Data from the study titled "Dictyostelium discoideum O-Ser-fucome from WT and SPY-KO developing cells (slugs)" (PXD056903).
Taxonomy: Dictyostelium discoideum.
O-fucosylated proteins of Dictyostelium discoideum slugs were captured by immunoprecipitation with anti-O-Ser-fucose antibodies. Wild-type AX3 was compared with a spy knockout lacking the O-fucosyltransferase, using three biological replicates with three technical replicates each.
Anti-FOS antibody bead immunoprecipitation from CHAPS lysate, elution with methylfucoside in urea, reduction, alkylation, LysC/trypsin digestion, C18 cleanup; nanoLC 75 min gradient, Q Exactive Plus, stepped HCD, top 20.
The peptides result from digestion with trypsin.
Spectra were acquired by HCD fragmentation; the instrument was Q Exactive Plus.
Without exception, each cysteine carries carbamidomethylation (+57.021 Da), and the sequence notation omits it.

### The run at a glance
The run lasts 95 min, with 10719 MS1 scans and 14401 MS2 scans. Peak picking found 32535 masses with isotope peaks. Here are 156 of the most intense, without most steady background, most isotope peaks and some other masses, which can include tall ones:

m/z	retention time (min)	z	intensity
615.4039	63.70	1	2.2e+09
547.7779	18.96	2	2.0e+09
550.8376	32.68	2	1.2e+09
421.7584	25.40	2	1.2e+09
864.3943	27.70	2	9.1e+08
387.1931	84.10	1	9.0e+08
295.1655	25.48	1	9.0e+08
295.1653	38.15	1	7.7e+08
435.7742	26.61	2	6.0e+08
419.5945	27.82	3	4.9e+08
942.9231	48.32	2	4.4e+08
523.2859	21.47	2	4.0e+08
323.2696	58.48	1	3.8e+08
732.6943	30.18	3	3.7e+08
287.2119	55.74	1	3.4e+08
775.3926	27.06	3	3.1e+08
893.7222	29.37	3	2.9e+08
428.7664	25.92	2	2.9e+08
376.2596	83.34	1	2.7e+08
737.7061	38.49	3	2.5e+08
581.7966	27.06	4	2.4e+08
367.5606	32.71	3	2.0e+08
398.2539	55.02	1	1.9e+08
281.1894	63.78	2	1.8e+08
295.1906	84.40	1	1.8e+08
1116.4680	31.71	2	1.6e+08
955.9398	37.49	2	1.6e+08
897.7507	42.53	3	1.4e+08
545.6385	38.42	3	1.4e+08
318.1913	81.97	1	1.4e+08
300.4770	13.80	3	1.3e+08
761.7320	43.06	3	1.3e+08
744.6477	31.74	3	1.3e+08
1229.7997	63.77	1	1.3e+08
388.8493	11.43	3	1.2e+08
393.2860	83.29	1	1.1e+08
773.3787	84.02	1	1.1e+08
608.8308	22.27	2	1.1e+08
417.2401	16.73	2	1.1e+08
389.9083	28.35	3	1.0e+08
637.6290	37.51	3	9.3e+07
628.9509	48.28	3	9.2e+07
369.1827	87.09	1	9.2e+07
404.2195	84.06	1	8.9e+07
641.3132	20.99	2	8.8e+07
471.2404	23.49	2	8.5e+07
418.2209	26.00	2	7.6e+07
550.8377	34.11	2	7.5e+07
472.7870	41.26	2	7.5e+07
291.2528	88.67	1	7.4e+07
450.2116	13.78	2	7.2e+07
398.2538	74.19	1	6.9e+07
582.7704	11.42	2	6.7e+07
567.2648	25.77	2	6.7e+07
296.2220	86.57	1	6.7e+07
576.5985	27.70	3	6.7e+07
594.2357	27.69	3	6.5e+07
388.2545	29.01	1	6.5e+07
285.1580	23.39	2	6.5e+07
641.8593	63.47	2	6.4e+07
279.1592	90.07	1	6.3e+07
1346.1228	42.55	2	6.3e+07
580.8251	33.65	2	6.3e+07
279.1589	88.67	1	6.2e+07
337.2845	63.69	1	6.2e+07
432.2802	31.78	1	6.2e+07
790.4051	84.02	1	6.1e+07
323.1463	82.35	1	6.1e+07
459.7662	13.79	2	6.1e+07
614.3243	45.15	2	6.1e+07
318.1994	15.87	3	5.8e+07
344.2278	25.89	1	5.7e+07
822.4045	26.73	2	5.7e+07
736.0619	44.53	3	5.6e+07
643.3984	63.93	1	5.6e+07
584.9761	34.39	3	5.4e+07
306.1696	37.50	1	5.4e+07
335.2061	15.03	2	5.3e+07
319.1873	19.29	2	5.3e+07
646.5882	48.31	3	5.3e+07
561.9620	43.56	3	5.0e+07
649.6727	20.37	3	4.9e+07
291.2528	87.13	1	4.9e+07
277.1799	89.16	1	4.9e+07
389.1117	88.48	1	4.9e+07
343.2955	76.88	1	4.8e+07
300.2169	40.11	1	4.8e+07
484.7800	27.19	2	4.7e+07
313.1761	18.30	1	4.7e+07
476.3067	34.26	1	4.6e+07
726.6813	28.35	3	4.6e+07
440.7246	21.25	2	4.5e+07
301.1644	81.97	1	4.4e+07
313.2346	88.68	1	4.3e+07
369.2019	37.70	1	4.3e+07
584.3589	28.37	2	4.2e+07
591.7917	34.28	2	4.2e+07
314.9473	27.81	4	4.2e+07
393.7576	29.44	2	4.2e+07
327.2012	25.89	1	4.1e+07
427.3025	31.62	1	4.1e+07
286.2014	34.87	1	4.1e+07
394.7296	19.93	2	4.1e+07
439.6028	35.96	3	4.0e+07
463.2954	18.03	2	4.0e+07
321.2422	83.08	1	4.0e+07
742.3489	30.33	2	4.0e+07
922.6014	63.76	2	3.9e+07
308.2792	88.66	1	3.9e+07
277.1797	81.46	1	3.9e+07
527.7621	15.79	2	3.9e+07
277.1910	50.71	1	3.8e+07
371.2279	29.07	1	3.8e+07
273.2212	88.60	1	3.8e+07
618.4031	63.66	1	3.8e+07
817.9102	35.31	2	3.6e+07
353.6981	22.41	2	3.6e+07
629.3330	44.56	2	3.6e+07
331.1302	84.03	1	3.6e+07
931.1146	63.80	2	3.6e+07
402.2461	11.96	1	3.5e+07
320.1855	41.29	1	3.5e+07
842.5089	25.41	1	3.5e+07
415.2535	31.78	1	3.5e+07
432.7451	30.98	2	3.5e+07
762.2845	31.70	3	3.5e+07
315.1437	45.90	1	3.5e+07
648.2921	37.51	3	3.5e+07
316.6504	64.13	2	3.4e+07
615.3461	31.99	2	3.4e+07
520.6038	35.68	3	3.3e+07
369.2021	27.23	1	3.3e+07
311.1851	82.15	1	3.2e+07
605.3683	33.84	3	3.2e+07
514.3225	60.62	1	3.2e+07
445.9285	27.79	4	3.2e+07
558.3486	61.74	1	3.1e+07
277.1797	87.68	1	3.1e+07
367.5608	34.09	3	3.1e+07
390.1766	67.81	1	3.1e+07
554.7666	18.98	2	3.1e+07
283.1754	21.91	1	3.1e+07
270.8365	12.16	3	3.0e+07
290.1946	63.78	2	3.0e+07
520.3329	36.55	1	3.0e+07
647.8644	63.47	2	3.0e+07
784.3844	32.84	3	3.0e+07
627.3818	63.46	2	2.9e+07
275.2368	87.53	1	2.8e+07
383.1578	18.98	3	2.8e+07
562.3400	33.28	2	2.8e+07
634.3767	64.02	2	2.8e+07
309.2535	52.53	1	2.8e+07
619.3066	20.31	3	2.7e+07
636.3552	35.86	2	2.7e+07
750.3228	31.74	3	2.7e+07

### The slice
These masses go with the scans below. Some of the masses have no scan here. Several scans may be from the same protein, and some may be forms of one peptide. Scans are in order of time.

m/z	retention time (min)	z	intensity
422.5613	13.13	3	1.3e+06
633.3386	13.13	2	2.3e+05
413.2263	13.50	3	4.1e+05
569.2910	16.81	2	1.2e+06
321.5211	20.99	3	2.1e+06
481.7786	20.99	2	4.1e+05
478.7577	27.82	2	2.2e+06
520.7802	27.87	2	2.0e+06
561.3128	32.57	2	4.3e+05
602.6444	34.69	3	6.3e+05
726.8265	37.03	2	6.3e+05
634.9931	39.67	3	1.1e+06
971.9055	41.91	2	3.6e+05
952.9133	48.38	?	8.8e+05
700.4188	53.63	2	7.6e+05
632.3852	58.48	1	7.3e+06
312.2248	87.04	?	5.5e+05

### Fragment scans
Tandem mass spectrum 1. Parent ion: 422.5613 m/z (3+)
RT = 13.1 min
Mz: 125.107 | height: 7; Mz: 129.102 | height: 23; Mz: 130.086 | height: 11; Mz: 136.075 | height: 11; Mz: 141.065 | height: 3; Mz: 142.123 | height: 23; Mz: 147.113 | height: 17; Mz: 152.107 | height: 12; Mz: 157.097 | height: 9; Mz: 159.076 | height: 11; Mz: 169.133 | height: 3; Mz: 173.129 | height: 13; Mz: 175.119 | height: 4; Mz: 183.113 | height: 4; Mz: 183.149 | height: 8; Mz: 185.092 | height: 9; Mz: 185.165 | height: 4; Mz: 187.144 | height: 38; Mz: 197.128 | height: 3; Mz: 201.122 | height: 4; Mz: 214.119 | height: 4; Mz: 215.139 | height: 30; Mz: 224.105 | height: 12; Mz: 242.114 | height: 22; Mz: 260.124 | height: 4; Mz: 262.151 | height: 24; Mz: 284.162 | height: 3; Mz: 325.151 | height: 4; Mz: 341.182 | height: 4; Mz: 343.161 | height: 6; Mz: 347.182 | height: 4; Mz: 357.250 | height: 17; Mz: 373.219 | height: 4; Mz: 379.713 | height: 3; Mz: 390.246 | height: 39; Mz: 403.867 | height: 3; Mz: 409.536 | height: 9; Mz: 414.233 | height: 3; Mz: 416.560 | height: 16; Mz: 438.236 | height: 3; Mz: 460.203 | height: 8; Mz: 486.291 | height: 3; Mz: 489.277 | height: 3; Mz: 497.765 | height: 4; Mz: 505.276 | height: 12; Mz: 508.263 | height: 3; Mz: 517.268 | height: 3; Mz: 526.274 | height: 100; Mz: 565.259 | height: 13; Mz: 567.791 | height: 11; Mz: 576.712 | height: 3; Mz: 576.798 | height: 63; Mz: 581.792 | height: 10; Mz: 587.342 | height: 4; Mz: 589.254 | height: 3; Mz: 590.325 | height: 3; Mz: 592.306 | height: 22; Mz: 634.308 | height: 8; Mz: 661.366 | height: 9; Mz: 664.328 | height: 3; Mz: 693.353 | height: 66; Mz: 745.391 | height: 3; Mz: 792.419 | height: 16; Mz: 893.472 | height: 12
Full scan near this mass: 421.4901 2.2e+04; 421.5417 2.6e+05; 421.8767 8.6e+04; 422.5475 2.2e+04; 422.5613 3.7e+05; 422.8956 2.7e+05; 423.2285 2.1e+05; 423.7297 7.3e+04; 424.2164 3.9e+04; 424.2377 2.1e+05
Rank 1: LTGTTVTSDSRK
Assignment confidence: 0.99
Source protein: Proteasomal ubiquitin receptor ADRM1 homolog (adrm1-1, Q556N5)
Peaks accounted for: y1-H2O 129.102; y1-NH3 130.086; int(TG-H2O) 141.065; y1 147.113; int(TG) 159.076; int(TV-CO) 173.129; int(TV-H2O) 183.113; a2 187.144; b2-H2O 197.128; int(TV) 201.122; b2 215.139; int(TGT-H2O) 242.114; int(TGT) 260.124; y6^2 347.182; y3-NH3 373.219; y3 390.246; parent-H2O^3 416.560; y8-H2O^2 438.236; y9^2 497.765; y4 505.276; y10-H2O^2 517.268; y10^2 526.274; y11-H2O^2 567.791; y11^2 576.798; y5 592.306; y6 693.353; y7 792.419; y8 893.472
Probable second peptide in the scan: KSEDESTEPIK [z=3] - y3 357.250; b4 460.203; y4 486.291; y5 587.342

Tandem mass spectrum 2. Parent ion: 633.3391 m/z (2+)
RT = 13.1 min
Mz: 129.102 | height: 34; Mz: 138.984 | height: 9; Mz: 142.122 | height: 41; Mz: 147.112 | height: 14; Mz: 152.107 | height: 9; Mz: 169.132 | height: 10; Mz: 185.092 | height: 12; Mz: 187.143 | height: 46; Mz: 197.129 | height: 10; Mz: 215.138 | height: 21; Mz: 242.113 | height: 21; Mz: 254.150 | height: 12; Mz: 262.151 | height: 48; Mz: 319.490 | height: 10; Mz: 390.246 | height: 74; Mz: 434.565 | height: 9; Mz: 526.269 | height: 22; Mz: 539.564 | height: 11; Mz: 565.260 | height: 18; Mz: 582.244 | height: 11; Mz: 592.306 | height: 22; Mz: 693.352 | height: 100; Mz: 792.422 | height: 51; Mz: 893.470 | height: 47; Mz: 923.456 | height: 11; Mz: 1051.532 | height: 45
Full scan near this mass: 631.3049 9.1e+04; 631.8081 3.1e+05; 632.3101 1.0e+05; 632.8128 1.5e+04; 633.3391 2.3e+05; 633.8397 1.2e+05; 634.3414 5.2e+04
The same neutral mass as scan 1, at another charge and at about the same time. Shared peaks include that scan's b2, y1, y3, y5, y6, y7, y8 and y10^2.
Rank 1: LTGTTVTSDSRK
Assignment confidence: 0.99
Source protein: Proteasomal ubiquitin receptor ADRM1 homolog (adrm1-1, Q556N5)
Peaks accounted for: y1-H2O 129.102; y1 147.112; a2 187.143; b2-H2O 197.129; b2 215.138; b3-H2O 254.150; y3 390.246; y10^2 526.269; y5 592.306; y6 693.352; y7 792.422; y8 893.470; y10 1051.532

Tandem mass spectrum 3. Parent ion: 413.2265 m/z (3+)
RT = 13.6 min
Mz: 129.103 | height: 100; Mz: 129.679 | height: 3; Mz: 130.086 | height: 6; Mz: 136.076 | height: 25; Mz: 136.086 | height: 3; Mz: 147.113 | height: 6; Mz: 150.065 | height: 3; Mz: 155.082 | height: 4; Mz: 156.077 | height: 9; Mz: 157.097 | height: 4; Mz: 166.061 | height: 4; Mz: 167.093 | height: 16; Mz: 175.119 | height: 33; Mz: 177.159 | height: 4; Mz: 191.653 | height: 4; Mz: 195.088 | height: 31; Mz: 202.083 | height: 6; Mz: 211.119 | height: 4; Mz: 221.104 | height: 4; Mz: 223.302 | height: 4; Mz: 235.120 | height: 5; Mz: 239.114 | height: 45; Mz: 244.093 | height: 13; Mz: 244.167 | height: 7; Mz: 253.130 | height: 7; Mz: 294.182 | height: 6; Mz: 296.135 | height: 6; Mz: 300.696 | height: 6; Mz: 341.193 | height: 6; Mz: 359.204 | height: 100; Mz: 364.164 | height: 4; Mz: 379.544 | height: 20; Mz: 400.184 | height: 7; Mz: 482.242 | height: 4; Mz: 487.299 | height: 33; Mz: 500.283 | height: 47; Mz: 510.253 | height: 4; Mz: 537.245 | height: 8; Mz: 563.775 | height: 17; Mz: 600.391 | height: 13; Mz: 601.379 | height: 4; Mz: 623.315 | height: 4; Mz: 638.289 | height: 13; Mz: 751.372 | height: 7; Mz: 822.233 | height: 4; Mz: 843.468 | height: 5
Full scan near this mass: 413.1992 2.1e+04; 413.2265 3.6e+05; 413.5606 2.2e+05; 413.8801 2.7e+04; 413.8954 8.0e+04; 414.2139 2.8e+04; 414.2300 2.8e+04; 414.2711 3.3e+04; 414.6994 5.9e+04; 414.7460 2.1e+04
Rank 1: THGVNELKPSR
Assignment confidence: 0.99
Source protein: Large ribosomal subunit protein eL15 (rpl15-1, Q86K01)
Peaks accounted for: int(GV-CO) 129.103; int(GV) 157.097; int(HG-CO) 167.093; y1 175.119; int(HG) 195.088; a2 211.119; b2-H2O 221.104; b2 239.114; int(NE) 244.093; b3 296.135; y5^2 300.696; y3-H2O 341.193; y3 359.204; y10^3 379.544; int(GVNE) 400.184; y4 487.299; y9^2 500.283; b6 638.289; b7 751.372; y7 843.468

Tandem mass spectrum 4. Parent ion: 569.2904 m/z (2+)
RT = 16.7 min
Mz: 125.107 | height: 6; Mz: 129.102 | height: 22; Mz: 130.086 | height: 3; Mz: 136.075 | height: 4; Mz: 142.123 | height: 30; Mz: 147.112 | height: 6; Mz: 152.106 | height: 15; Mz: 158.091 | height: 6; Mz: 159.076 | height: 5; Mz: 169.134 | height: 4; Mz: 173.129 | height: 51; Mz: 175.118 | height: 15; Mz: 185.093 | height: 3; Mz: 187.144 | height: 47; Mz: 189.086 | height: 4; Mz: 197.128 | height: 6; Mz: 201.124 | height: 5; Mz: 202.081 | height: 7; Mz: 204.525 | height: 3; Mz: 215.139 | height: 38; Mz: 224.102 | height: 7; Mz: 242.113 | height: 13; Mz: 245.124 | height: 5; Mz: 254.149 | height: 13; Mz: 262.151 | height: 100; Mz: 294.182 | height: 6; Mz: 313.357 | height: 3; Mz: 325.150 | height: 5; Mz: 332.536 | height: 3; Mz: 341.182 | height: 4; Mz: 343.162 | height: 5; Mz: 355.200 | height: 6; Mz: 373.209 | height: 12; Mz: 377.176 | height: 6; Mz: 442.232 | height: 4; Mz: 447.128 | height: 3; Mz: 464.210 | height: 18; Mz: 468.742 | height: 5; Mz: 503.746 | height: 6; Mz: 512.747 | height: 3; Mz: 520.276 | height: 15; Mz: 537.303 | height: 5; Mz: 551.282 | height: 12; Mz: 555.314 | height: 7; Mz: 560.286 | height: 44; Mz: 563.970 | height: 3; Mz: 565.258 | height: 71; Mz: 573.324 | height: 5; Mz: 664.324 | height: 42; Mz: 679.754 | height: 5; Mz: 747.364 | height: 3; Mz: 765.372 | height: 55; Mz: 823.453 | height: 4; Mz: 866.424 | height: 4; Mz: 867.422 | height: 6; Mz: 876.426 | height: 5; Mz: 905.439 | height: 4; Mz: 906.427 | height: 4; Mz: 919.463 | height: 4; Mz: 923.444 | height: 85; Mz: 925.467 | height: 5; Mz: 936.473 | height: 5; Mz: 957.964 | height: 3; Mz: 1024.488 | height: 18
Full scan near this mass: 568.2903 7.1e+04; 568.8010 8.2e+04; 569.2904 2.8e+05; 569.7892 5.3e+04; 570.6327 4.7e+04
Against scan 1, this peptide measures about 128.10 Da lighter. Shared peaks include that scan's b2. Moved by the same mass: that scan's y3 to 262.151 (y2 here), y4 to 377.176 (y3 here), y5 to 464.210 (y4 here), y6 to 565.258 (y5 here), y7 to 664.324 (y6 here).
Rank 1: LTGTTVTSDSR
Assignment confidence: 0.99
Source protein: Proteasomal ubiquitin receptor ADRM1 homolog (adrm1-1, Q556N5)
Peaks accounted for: y1-NH3 158.091; int(TG) 159.076; int(TV-CO) 173.129; y1 175.118; a2 187.144; int(TS) 189.086; b2-H2O 197.128; int(TV) 201.124; b2 215.139; y2-NH3 245.124; b3-H2O 254.149; y2 262.151; b4-H2O 355.200; b4 373.209; y3 377.176; y4 464.210; y10-H2O^2 503.746; y10^2 512.747; b6-H2O 555.314; parent-H2O^2 560.286; y5 565.258; b6 573.324; y6 664.324; y7-H2O 747.364; y7 765.372; y8 866.424; b9 876.426; y9-H2O 905.439; y9 923.444; y10 1024.488

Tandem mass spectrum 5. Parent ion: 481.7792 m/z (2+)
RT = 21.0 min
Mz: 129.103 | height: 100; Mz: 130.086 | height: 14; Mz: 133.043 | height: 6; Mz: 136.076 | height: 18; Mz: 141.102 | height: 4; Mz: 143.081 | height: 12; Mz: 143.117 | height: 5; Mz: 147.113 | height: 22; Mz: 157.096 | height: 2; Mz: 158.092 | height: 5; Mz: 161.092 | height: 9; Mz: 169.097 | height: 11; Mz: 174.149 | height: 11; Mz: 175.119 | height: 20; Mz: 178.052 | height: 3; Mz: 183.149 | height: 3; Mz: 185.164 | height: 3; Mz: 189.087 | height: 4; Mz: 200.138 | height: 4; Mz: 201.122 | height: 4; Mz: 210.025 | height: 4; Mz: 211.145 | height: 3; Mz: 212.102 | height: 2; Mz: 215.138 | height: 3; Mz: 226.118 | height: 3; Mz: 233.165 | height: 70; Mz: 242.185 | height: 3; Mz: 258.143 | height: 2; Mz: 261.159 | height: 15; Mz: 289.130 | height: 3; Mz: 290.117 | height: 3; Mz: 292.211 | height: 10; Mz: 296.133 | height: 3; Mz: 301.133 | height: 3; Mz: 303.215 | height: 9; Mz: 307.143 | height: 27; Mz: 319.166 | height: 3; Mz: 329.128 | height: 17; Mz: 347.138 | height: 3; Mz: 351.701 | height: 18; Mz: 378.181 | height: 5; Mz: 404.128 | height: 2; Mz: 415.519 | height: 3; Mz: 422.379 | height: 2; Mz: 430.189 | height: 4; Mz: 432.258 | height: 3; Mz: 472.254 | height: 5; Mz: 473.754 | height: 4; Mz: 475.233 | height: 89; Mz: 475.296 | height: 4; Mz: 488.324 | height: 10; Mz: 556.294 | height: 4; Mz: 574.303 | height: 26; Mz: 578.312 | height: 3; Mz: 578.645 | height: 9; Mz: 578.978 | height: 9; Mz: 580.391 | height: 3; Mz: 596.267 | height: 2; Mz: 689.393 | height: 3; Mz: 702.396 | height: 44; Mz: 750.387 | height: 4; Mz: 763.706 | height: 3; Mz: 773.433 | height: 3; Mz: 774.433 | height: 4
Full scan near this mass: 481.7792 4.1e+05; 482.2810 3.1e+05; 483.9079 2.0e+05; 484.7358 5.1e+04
Rank 1: FIKVPACK
Assignment confidence: 0.99
Source protein: Proteasomal ubiquitin receptor ADRM1 homolog (adrm1-1, Q556N5)
Peaks accounted for: y1-H2O 129.103; y1-NH3 130.086; Imm-C(cam) 133.043; int(PA-CO) 141.102; y1 147.113; int(PA) 169.097; a2 233.165; int(IK) 242.185; b2 261.159; y2-H2O 289.130; y2-NH3 290.117; y2 307.143; int(PAC) 329.128; y6^2 351.701; y3 378.181; y4 475.233; b4 488.324; y5 574.303; y6 702.396

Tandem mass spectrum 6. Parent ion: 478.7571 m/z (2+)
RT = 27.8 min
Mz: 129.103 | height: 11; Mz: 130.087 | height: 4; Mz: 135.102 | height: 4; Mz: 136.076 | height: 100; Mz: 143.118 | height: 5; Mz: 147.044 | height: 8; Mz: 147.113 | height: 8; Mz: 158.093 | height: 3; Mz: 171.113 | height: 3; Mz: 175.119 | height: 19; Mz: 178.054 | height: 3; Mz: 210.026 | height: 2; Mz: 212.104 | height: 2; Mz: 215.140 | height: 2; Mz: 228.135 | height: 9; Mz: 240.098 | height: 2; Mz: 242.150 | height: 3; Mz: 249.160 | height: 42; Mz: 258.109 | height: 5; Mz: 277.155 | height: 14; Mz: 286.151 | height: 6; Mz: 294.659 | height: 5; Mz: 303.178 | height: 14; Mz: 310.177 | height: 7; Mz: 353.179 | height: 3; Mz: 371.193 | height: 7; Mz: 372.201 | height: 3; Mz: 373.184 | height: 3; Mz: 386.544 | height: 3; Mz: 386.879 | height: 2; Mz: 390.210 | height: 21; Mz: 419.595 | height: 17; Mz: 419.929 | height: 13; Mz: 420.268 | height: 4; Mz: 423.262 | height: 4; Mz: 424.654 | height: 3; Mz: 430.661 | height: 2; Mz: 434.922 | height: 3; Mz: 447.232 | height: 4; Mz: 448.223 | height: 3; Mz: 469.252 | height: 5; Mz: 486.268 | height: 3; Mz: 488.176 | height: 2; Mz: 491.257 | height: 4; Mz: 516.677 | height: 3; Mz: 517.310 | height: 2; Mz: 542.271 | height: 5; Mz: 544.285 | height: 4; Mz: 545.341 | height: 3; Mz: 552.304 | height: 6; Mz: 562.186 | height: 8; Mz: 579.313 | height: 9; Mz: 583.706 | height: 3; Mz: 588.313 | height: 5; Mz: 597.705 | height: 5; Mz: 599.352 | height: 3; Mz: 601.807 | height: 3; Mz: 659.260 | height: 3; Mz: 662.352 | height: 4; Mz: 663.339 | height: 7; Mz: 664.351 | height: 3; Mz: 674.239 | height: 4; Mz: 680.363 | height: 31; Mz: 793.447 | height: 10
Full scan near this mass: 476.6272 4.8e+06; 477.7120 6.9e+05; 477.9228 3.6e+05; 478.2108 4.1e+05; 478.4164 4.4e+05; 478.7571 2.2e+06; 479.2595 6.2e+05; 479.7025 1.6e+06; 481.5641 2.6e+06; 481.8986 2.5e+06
Rank 1: YLQELYK
Assignment confidence: 0.98
Source protein: Large ribosomal subunit protein eL15 (rpl15-1, Q86K01)
Peaks accounted for: y1-H2O 129.103; y1-NH3 130.087; Imm-Y 136.076; y1 147.113; int(QE-H2O) 240.098; int(LQ) 242.150; a2 249.160; int(QE) 258.109; b2 277.155; y2 310.177; int(LQE) 371.193; y3 423.262; y4 552.304; y5-H2O 662.352; y5-NH3 663.339; y5 680.363; y6 793.447

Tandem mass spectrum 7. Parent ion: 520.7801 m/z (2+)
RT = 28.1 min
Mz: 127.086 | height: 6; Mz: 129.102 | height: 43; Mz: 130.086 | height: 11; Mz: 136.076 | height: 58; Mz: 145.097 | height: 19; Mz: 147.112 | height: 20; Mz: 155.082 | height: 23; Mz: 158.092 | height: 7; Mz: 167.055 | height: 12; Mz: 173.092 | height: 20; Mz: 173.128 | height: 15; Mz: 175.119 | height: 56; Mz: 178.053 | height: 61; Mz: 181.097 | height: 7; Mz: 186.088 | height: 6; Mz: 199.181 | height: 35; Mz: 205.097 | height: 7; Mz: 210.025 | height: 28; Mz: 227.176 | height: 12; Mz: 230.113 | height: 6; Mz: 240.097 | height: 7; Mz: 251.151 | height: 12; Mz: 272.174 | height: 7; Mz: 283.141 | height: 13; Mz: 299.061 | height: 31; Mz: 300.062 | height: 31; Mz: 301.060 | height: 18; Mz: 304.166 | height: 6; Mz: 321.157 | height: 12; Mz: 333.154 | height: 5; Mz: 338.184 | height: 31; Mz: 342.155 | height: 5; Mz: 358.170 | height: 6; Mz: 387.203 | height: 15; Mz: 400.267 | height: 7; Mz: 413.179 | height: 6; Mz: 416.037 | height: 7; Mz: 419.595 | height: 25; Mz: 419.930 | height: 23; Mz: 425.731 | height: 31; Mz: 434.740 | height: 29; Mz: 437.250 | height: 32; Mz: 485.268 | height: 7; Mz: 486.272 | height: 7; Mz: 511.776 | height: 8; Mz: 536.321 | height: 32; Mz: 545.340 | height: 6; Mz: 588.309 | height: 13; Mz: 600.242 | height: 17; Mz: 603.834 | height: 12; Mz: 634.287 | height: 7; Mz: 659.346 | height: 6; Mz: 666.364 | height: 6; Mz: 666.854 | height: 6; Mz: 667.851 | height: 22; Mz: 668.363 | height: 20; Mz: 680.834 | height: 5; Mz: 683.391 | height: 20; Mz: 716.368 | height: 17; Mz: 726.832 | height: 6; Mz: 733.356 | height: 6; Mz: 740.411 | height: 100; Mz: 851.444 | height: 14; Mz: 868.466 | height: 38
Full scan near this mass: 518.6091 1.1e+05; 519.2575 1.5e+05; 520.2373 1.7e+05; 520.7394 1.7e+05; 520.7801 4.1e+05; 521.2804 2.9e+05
Rank 1: ATQGFVVYR
Assignment confidence: 0.99
Source protein: Large ribosomal subunit protein eL15 (rpl15-1, Q86K01)
Peaks accounted for: Imm-Y 136.076; a2 145.097; b2-H2O 155.082; y1-NH3 158.092; b2 173.092; y1 175.119; int(QG) 186.088; int(GF) 205.097; int(TQ) 230.113; b3-H2O 283.141; int(GFV) 304.166; y2-NH3 321.157; int(QGF) 333.154; y2 338.184; b4 358.170; y7^2 434.740; y3 437.250; y8^2 485.268; parent-H2O^2 511.776; y4 536.321; y5-NH3 666.364; y5 683.391; y6 740.411; y7-NH3 851.444; y7 868.466

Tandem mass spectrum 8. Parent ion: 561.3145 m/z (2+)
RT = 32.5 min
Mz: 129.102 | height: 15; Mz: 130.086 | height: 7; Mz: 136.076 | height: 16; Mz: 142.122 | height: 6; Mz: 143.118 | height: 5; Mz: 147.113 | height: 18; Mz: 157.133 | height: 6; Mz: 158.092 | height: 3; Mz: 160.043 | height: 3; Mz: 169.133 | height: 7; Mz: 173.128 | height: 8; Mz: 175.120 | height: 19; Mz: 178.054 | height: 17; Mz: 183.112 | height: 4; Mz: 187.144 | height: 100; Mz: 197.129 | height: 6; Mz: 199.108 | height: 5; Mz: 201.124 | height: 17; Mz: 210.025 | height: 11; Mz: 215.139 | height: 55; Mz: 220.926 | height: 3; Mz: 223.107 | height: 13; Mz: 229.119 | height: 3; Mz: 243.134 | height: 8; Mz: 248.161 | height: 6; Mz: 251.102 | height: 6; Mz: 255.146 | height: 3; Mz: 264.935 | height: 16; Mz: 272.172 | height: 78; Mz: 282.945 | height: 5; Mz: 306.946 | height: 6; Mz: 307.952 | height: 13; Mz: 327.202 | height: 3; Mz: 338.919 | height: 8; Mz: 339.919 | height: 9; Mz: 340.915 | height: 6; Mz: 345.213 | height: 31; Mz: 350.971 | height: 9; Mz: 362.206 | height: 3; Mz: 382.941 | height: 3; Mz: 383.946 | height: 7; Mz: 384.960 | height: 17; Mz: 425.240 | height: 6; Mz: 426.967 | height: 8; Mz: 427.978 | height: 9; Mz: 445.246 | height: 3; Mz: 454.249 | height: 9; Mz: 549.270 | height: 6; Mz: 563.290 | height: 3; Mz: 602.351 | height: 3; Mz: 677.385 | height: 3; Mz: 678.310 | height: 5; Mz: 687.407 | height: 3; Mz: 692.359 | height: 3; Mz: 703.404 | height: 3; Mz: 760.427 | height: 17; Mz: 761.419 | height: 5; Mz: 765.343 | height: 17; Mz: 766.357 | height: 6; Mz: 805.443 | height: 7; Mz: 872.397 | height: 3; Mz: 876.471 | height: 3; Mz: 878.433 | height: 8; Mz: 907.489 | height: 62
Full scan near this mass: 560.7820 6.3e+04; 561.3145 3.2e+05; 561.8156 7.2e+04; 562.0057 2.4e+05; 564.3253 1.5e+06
Rank 1: TIFGTSGLPTK
Assignment confidence: 0.99
Source protein: Epidermal growth factor receptor substrate 15 homolog (eps15, Q54KI4)
Peaks accounted for: y1-H2O 129.102; y1-NH3 130.086; y1 147.113; a2 187.144; b2-H2O 197.129; int(PT) 199.108; b2 215.139; y2 248.161; y3-H2O 327.202; y3 345.213; b3 362.206; y9-H2O^2 445.246; y9^2 454.249; y6 602.351; y7 703.404; y8 760.427; y9 907.489

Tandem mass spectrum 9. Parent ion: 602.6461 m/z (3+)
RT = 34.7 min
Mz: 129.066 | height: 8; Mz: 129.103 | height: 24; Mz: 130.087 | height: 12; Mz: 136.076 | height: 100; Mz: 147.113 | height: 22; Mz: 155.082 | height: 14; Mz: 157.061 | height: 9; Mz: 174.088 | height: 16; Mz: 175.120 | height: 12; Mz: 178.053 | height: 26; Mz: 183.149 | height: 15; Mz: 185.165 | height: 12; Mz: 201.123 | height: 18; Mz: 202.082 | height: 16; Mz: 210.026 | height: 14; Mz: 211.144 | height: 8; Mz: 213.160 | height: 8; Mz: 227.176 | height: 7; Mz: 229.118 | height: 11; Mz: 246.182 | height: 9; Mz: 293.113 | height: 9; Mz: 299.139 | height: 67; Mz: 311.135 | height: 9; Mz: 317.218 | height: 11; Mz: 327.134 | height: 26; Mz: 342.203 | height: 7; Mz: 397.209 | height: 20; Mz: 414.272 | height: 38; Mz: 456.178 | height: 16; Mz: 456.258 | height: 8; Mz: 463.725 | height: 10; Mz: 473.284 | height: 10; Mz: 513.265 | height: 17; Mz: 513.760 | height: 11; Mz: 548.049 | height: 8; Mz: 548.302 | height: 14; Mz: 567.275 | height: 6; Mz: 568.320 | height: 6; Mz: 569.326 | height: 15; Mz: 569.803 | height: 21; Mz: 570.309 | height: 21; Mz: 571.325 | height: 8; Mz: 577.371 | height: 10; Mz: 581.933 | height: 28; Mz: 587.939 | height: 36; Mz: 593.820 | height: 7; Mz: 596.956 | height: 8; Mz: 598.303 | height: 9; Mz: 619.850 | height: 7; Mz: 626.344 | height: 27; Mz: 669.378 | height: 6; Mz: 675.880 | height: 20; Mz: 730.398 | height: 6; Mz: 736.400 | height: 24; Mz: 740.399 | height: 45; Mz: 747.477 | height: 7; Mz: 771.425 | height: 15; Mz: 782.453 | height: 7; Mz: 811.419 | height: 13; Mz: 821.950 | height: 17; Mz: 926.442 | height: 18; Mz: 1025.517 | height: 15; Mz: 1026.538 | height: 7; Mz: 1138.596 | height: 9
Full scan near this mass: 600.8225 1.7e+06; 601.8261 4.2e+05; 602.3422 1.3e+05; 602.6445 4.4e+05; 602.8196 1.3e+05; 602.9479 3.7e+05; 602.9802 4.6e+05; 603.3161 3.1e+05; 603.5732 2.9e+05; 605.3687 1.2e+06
Rank 1: YYEVILVDNSHNAIR
Assignment confidence: 0.99
Source protein: Large ribosomal subunit protein eL15 (rpl15-1, Q86K01)
Peaks accounted for: Imm-Y 136.076; int(NS-CO) 174.088; y1 175.120; int(VI-CO) 185.165; int(EV-CO) 201.123; int(NS) 202.082; int(VI) 213.160; int(IL) 227.176; int(EV) 229.118; int(YE) 293.113; a2 299.139; b2 327.134; int(EVI) 342.203; y7-H2O^2 397.209; b3 456.178; y4-NH3 456.258; y8^2 463.725; y4 473.284; y9^2 513.265; y10^2 569.803; y10^2 13C 570.309; y11^2 626.344; y12^2 675.880; y13^2 740.399; y7 811.419; y8 926.442; y9 1025.517; y10 1138.596

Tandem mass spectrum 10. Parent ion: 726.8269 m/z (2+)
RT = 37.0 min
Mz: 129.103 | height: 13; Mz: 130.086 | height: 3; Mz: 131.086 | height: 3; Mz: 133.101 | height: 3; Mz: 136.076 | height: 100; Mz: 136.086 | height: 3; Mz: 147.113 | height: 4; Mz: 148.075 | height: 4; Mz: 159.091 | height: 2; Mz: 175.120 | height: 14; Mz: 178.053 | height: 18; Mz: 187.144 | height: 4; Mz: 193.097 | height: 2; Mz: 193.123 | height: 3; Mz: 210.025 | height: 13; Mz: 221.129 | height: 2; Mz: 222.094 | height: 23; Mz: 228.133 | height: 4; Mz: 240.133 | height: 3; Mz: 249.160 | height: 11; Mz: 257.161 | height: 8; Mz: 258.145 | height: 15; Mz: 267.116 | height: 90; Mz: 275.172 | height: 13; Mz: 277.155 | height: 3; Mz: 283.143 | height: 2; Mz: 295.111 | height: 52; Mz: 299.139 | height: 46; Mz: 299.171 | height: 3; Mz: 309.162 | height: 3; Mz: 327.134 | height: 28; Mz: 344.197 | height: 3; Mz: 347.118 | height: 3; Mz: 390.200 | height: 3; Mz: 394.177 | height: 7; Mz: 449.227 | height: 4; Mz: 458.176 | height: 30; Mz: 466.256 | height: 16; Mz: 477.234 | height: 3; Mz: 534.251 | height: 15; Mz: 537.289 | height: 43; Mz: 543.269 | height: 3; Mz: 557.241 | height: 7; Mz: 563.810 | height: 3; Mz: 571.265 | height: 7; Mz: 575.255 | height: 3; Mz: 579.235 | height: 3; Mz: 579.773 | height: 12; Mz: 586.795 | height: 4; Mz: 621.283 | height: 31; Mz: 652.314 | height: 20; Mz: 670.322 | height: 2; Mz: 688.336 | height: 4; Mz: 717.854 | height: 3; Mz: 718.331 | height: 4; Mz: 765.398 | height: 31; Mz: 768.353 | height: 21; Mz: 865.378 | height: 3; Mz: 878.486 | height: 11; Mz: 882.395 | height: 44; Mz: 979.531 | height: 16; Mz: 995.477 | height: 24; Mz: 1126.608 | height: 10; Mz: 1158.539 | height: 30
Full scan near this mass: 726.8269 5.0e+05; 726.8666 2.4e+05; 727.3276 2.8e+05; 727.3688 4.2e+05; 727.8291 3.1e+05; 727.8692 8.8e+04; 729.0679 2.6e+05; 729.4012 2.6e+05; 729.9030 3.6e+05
Rank 1: MYYLNFSGSDQK
Assignment confidence: 0.99
Source protein: Proteasomal ubiquitin receptor ADRM1 homolog (adrm1-1, Q556N5)
Peaks accounted for: y1-H2O 129.103; y1-NH3 130.086; Imm-Y 136.076; y1 147.113; int(LN) 228.133; int(YL-CO) 249.160; y2-H2O 257.161; y2-NH3 258.145; a2 267.116; y2 275.172; int(YL) 277.155; b2 295.111; int(SGSD) 347.118; y3 390.200; b3 458.176; y4 477.234; y5 534.251; b4 571.265; y10^2 579.773; y6 621.283; y7 768.353; y8-NH3 865.378; y8 882.395; y9 995.477; y10 1158.539
Probable second peptide in the scan: YYFTIIDAPGHR [z=2] - y1 175.120; b2 327.134; y5 537.289; y6 652.314; b5 688.336; y7 765.398; y8 878.486; y9 979.531; y10 1126.608

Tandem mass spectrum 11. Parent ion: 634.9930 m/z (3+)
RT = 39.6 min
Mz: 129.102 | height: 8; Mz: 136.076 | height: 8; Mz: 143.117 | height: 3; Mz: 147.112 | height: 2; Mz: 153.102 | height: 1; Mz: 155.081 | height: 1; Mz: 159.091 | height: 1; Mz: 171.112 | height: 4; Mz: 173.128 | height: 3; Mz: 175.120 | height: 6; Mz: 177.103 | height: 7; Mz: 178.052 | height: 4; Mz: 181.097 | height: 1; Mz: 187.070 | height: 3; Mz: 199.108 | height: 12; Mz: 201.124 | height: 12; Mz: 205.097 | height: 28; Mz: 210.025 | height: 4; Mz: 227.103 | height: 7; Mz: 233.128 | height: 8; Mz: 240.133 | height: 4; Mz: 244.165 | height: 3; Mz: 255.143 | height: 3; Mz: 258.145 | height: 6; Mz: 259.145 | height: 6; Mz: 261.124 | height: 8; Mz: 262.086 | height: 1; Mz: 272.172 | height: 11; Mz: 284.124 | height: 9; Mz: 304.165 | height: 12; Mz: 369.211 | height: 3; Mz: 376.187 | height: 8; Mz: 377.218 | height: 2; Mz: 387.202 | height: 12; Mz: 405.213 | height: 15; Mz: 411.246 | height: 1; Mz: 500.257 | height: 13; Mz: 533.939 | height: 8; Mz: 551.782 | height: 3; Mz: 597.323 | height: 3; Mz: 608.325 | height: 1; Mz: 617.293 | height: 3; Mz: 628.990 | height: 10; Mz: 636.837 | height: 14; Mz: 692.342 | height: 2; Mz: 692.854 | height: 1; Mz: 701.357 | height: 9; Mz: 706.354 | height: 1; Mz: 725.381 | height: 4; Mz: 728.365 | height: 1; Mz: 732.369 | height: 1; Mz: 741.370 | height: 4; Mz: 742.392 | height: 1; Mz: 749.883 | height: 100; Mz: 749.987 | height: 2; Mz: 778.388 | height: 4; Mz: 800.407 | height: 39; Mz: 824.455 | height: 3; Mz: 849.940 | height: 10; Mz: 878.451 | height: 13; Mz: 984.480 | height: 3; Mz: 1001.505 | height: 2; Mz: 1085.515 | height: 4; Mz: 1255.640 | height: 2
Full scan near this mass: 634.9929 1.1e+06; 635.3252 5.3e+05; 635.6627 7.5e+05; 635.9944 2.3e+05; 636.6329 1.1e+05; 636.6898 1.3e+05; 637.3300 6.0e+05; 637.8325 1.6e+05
Rank 1: FGVTPEGLTCVQWRPR
Assignment confidence: 0.99
Source protein: Proteasomal ubiquitin receptor ADRM1 homolog (adrm1-1, Q556N5)
Peaks accounted for: int(GL-CO) 143.117; Imm-W 159.091; int(GL) 171.112; int(VT-CO) 173.128; y1 175.120; a2 177.103; int(TP-H2O) 181.097; int(EG) 187.070; int(TP) 199.108; int(VT) 201.124; b2 205.097; int(PE) 227.103; int(GVT-H2O) 240.133; y2-NH3 255.143; int(GVT) 258.145; int(TC) 262.086; y2 272.172; int(PEG) 284.124; b3 304.165; a4 377.218; b4-H2O 387.202; b4 405.213; y3-NH3 411.246; y13^3 533.939; y8^2 551.782; y4-NH3 597.323; y9^2 608.325; parent-H2O^3 628.990; y10^2 636.837; y11^2 701.357; y5-NH3 725.381; y12-NH3^2 741.370; y12^2 749.883; y13^2 800.407; y6-NH3 824.455; y14^2 849.940; y15^2 878.451; y7-NH3 984.480; y7 1001.505; y10-NH3 1255.640

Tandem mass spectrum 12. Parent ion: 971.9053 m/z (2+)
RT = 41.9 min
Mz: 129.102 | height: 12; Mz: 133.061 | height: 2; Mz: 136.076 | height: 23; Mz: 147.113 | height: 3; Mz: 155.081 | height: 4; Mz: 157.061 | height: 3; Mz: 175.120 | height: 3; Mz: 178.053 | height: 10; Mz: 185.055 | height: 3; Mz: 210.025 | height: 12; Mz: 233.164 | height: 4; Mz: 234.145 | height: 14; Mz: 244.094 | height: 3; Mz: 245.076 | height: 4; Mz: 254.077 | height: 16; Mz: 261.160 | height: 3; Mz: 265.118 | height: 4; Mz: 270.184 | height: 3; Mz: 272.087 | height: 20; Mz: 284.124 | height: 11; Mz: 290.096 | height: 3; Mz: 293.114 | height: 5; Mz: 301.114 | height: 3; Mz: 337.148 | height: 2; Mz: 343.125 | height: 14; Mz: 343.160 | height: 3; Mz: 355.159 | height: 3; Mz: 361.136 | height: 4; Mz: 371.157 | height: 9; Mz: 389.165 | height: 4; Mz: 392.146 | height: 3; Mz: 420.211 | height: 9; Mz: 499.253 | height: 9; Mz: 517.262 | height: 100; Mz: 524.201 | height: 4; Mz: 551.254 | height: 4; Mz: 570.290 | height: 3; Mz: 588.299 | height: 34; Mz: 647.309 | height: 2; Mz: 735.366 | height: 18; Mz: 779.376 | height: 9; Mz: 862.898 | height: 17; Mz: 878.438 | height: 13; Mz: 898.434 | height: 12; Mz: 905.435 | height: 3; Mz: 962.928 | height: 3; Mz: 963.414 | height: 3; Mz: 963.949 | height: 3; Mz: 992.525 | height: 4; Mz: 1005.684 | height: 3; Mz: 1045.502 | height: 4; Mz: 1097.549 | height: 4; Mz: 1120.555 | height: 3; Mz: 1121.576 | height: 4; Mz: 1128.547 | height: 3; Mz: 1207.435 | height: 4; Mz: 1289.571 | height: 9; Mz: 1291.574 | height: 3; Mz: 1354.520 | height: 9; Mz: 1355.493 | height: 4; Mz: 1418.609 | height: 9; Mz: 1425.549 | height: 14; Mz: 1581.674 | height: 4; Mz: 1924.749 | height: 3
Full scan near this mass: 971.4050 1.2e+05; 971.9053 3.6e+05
Rank 1: DSSAYEDEFYFAPGESK selected as M+1
Assignment confidence: 0.99
Source protein: Proteasomal ubiquitin receptor ADRM1 homolog (adrm1-1, Q556N5)
Peaks accounted for: y1-H2O 129.102; Imm-Y 136.076; y1 147.113; int(PG) 155.081; b2-H2O 185.055; y2 234.145; int(ED) 245.076; int(YE-CO) 265.118; b3-H2O 272.087; int(PGE) 284.124; b3 290.096; int(YE) 293.114; b4-H2O 343.125; int(APGE) 355.159; b4 361.136; int(PGES) 371.157; int(DEF) 392.146; y4 420.211; y5-H2O 499.253; y5 517.262; b5 524.201; y6-H2O 570.290; y6 588.299; y7 735.366; y8 898.434; y9 1045.502; b10 1207.435; y11 1289.571; b11 1354.520; y12 1418.609; b12 1425.549; y13 1581.674

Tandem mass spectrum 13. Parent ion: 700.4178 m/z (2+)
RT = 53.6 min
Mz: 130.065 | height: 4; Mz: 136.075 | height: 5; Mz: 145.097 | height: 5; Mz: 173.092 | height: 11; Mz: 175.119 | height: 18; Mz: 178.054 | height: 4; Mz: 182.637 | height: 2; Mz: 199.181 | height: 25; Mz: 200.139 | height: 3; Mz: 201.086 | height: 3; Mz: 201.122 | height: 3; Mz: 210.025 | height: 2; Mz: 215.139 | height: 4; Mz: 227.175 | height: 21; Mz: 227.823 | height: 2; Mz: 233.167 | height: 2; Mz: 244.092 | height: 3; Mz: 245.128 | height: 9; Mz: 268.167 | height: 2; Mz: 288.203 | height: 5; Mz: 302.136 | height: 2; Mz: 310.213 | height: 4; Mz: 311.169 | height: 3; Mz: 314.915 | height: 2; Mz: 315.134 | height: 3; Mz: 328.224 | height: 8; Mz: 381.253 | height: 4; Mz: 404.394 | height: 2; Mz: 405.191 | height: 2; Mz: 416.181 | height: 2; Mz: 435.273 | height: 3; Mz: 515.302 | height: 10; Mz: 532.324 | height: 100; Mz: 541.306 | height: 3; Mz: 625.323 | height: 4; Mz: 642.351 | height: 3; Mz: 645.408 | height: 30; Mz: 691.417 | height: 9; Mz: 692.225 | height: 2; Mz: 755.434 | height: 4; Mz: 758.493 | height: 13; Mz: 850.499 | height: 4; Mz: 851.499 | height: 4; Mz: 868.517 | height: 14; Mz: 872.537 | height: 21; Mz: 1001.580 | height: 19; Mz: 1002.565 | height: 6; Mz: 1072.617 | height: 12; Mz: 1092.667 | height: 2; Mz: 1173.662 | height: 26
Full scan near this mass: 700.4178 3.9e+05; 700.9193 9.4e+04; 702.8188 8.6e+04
Rank 1: ILTAENLIPFLR
Assignment confidence: 0.99
Source protein: Proteasomal ubiquitin receptor ADRM1 homolog (adrm1-1, Q556N5)
Peaks accounted for: int(TA-CO) 145.097; int(TA) 173.092; y1 175.119; a2 199.181; int(AE) 201.086; int(LT) 215.139; b2 227.175; int(EN) 244.092; int(PF) 245.128; y2 288.203; int(TAE) 302.136; b3-H2O 310.213; b3 328.224; b4-H2O 381.253; int(TAEN) 416.181; y3 435.273; y4-NH3 515.302; y4 532.324; b6-NH3 625.323; b6 642.351; y5 645.408; parent-H2O^2 691.417; b7 755.434; y6 758.493; b8-H2O 850.499; b8-H2O 13C 851.499; b8 868.517; y7 872.537; y8 1001.580; y9 1072.617; y10 1173.662

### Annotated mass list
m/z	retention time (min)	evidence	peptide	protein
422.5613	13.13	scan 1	LTGTTVTSDSRK	adrm1-1
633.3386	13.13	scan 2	LTGTTVTSDSRK	adrm1-1
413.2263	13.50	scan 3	THGVNELKPSR	rpl15-1
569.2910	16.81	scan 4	LTGTTVTSDSR	adrm1-1
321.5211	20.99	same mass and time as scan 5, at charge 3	FIKVPACK	adrm1-1
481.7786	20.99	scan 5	FIKVPACK	adrm1-1
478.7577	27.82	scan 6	YLQELYK	rpl15-1
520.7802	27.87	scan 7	ATQGFVVYR	rpl15-1
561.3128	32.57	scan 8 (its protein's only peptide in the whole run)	TIFGTSGLPTK	eps15 (rests on one peptide)
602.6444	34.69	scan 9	YYEVILVDNSHNAIR	rpl15-1
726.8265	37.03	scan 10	MYYLNFSGSDQK	adrm1-1
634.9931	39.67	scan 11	FGVTPEGLTCVQWRPR	adrm1-1
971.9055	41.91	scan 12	DSSAYEDEFYFAPGESK selected as M+1	adrm1-1
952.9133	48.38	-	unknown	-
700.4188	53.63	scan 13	ILTAENLIPFLR	adrm1-1
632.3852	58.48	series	likely a PEG-type polymer or detergent, in a series with steps of C2H4O	-
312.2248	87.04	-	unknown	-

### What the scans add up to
- Scans 1, 2, 4, 5, 10, 11, 12 and 13: 7 peptides of Proteasomal ubiquitin receptor ADRM1 homolog (adrm1-1, Q556N5). These scans cover residues 17-28, 33-73, 77-88 and 190-201 of its 287 residues.
- Scans 3, 6, 7 and 9: 4 peptides of Large ribosomal subunit protein eL15 (rpl15-1, Q86K01). These scans cover residues 6-12, 55-63, 86-96 and 129-143 of its 205 residues.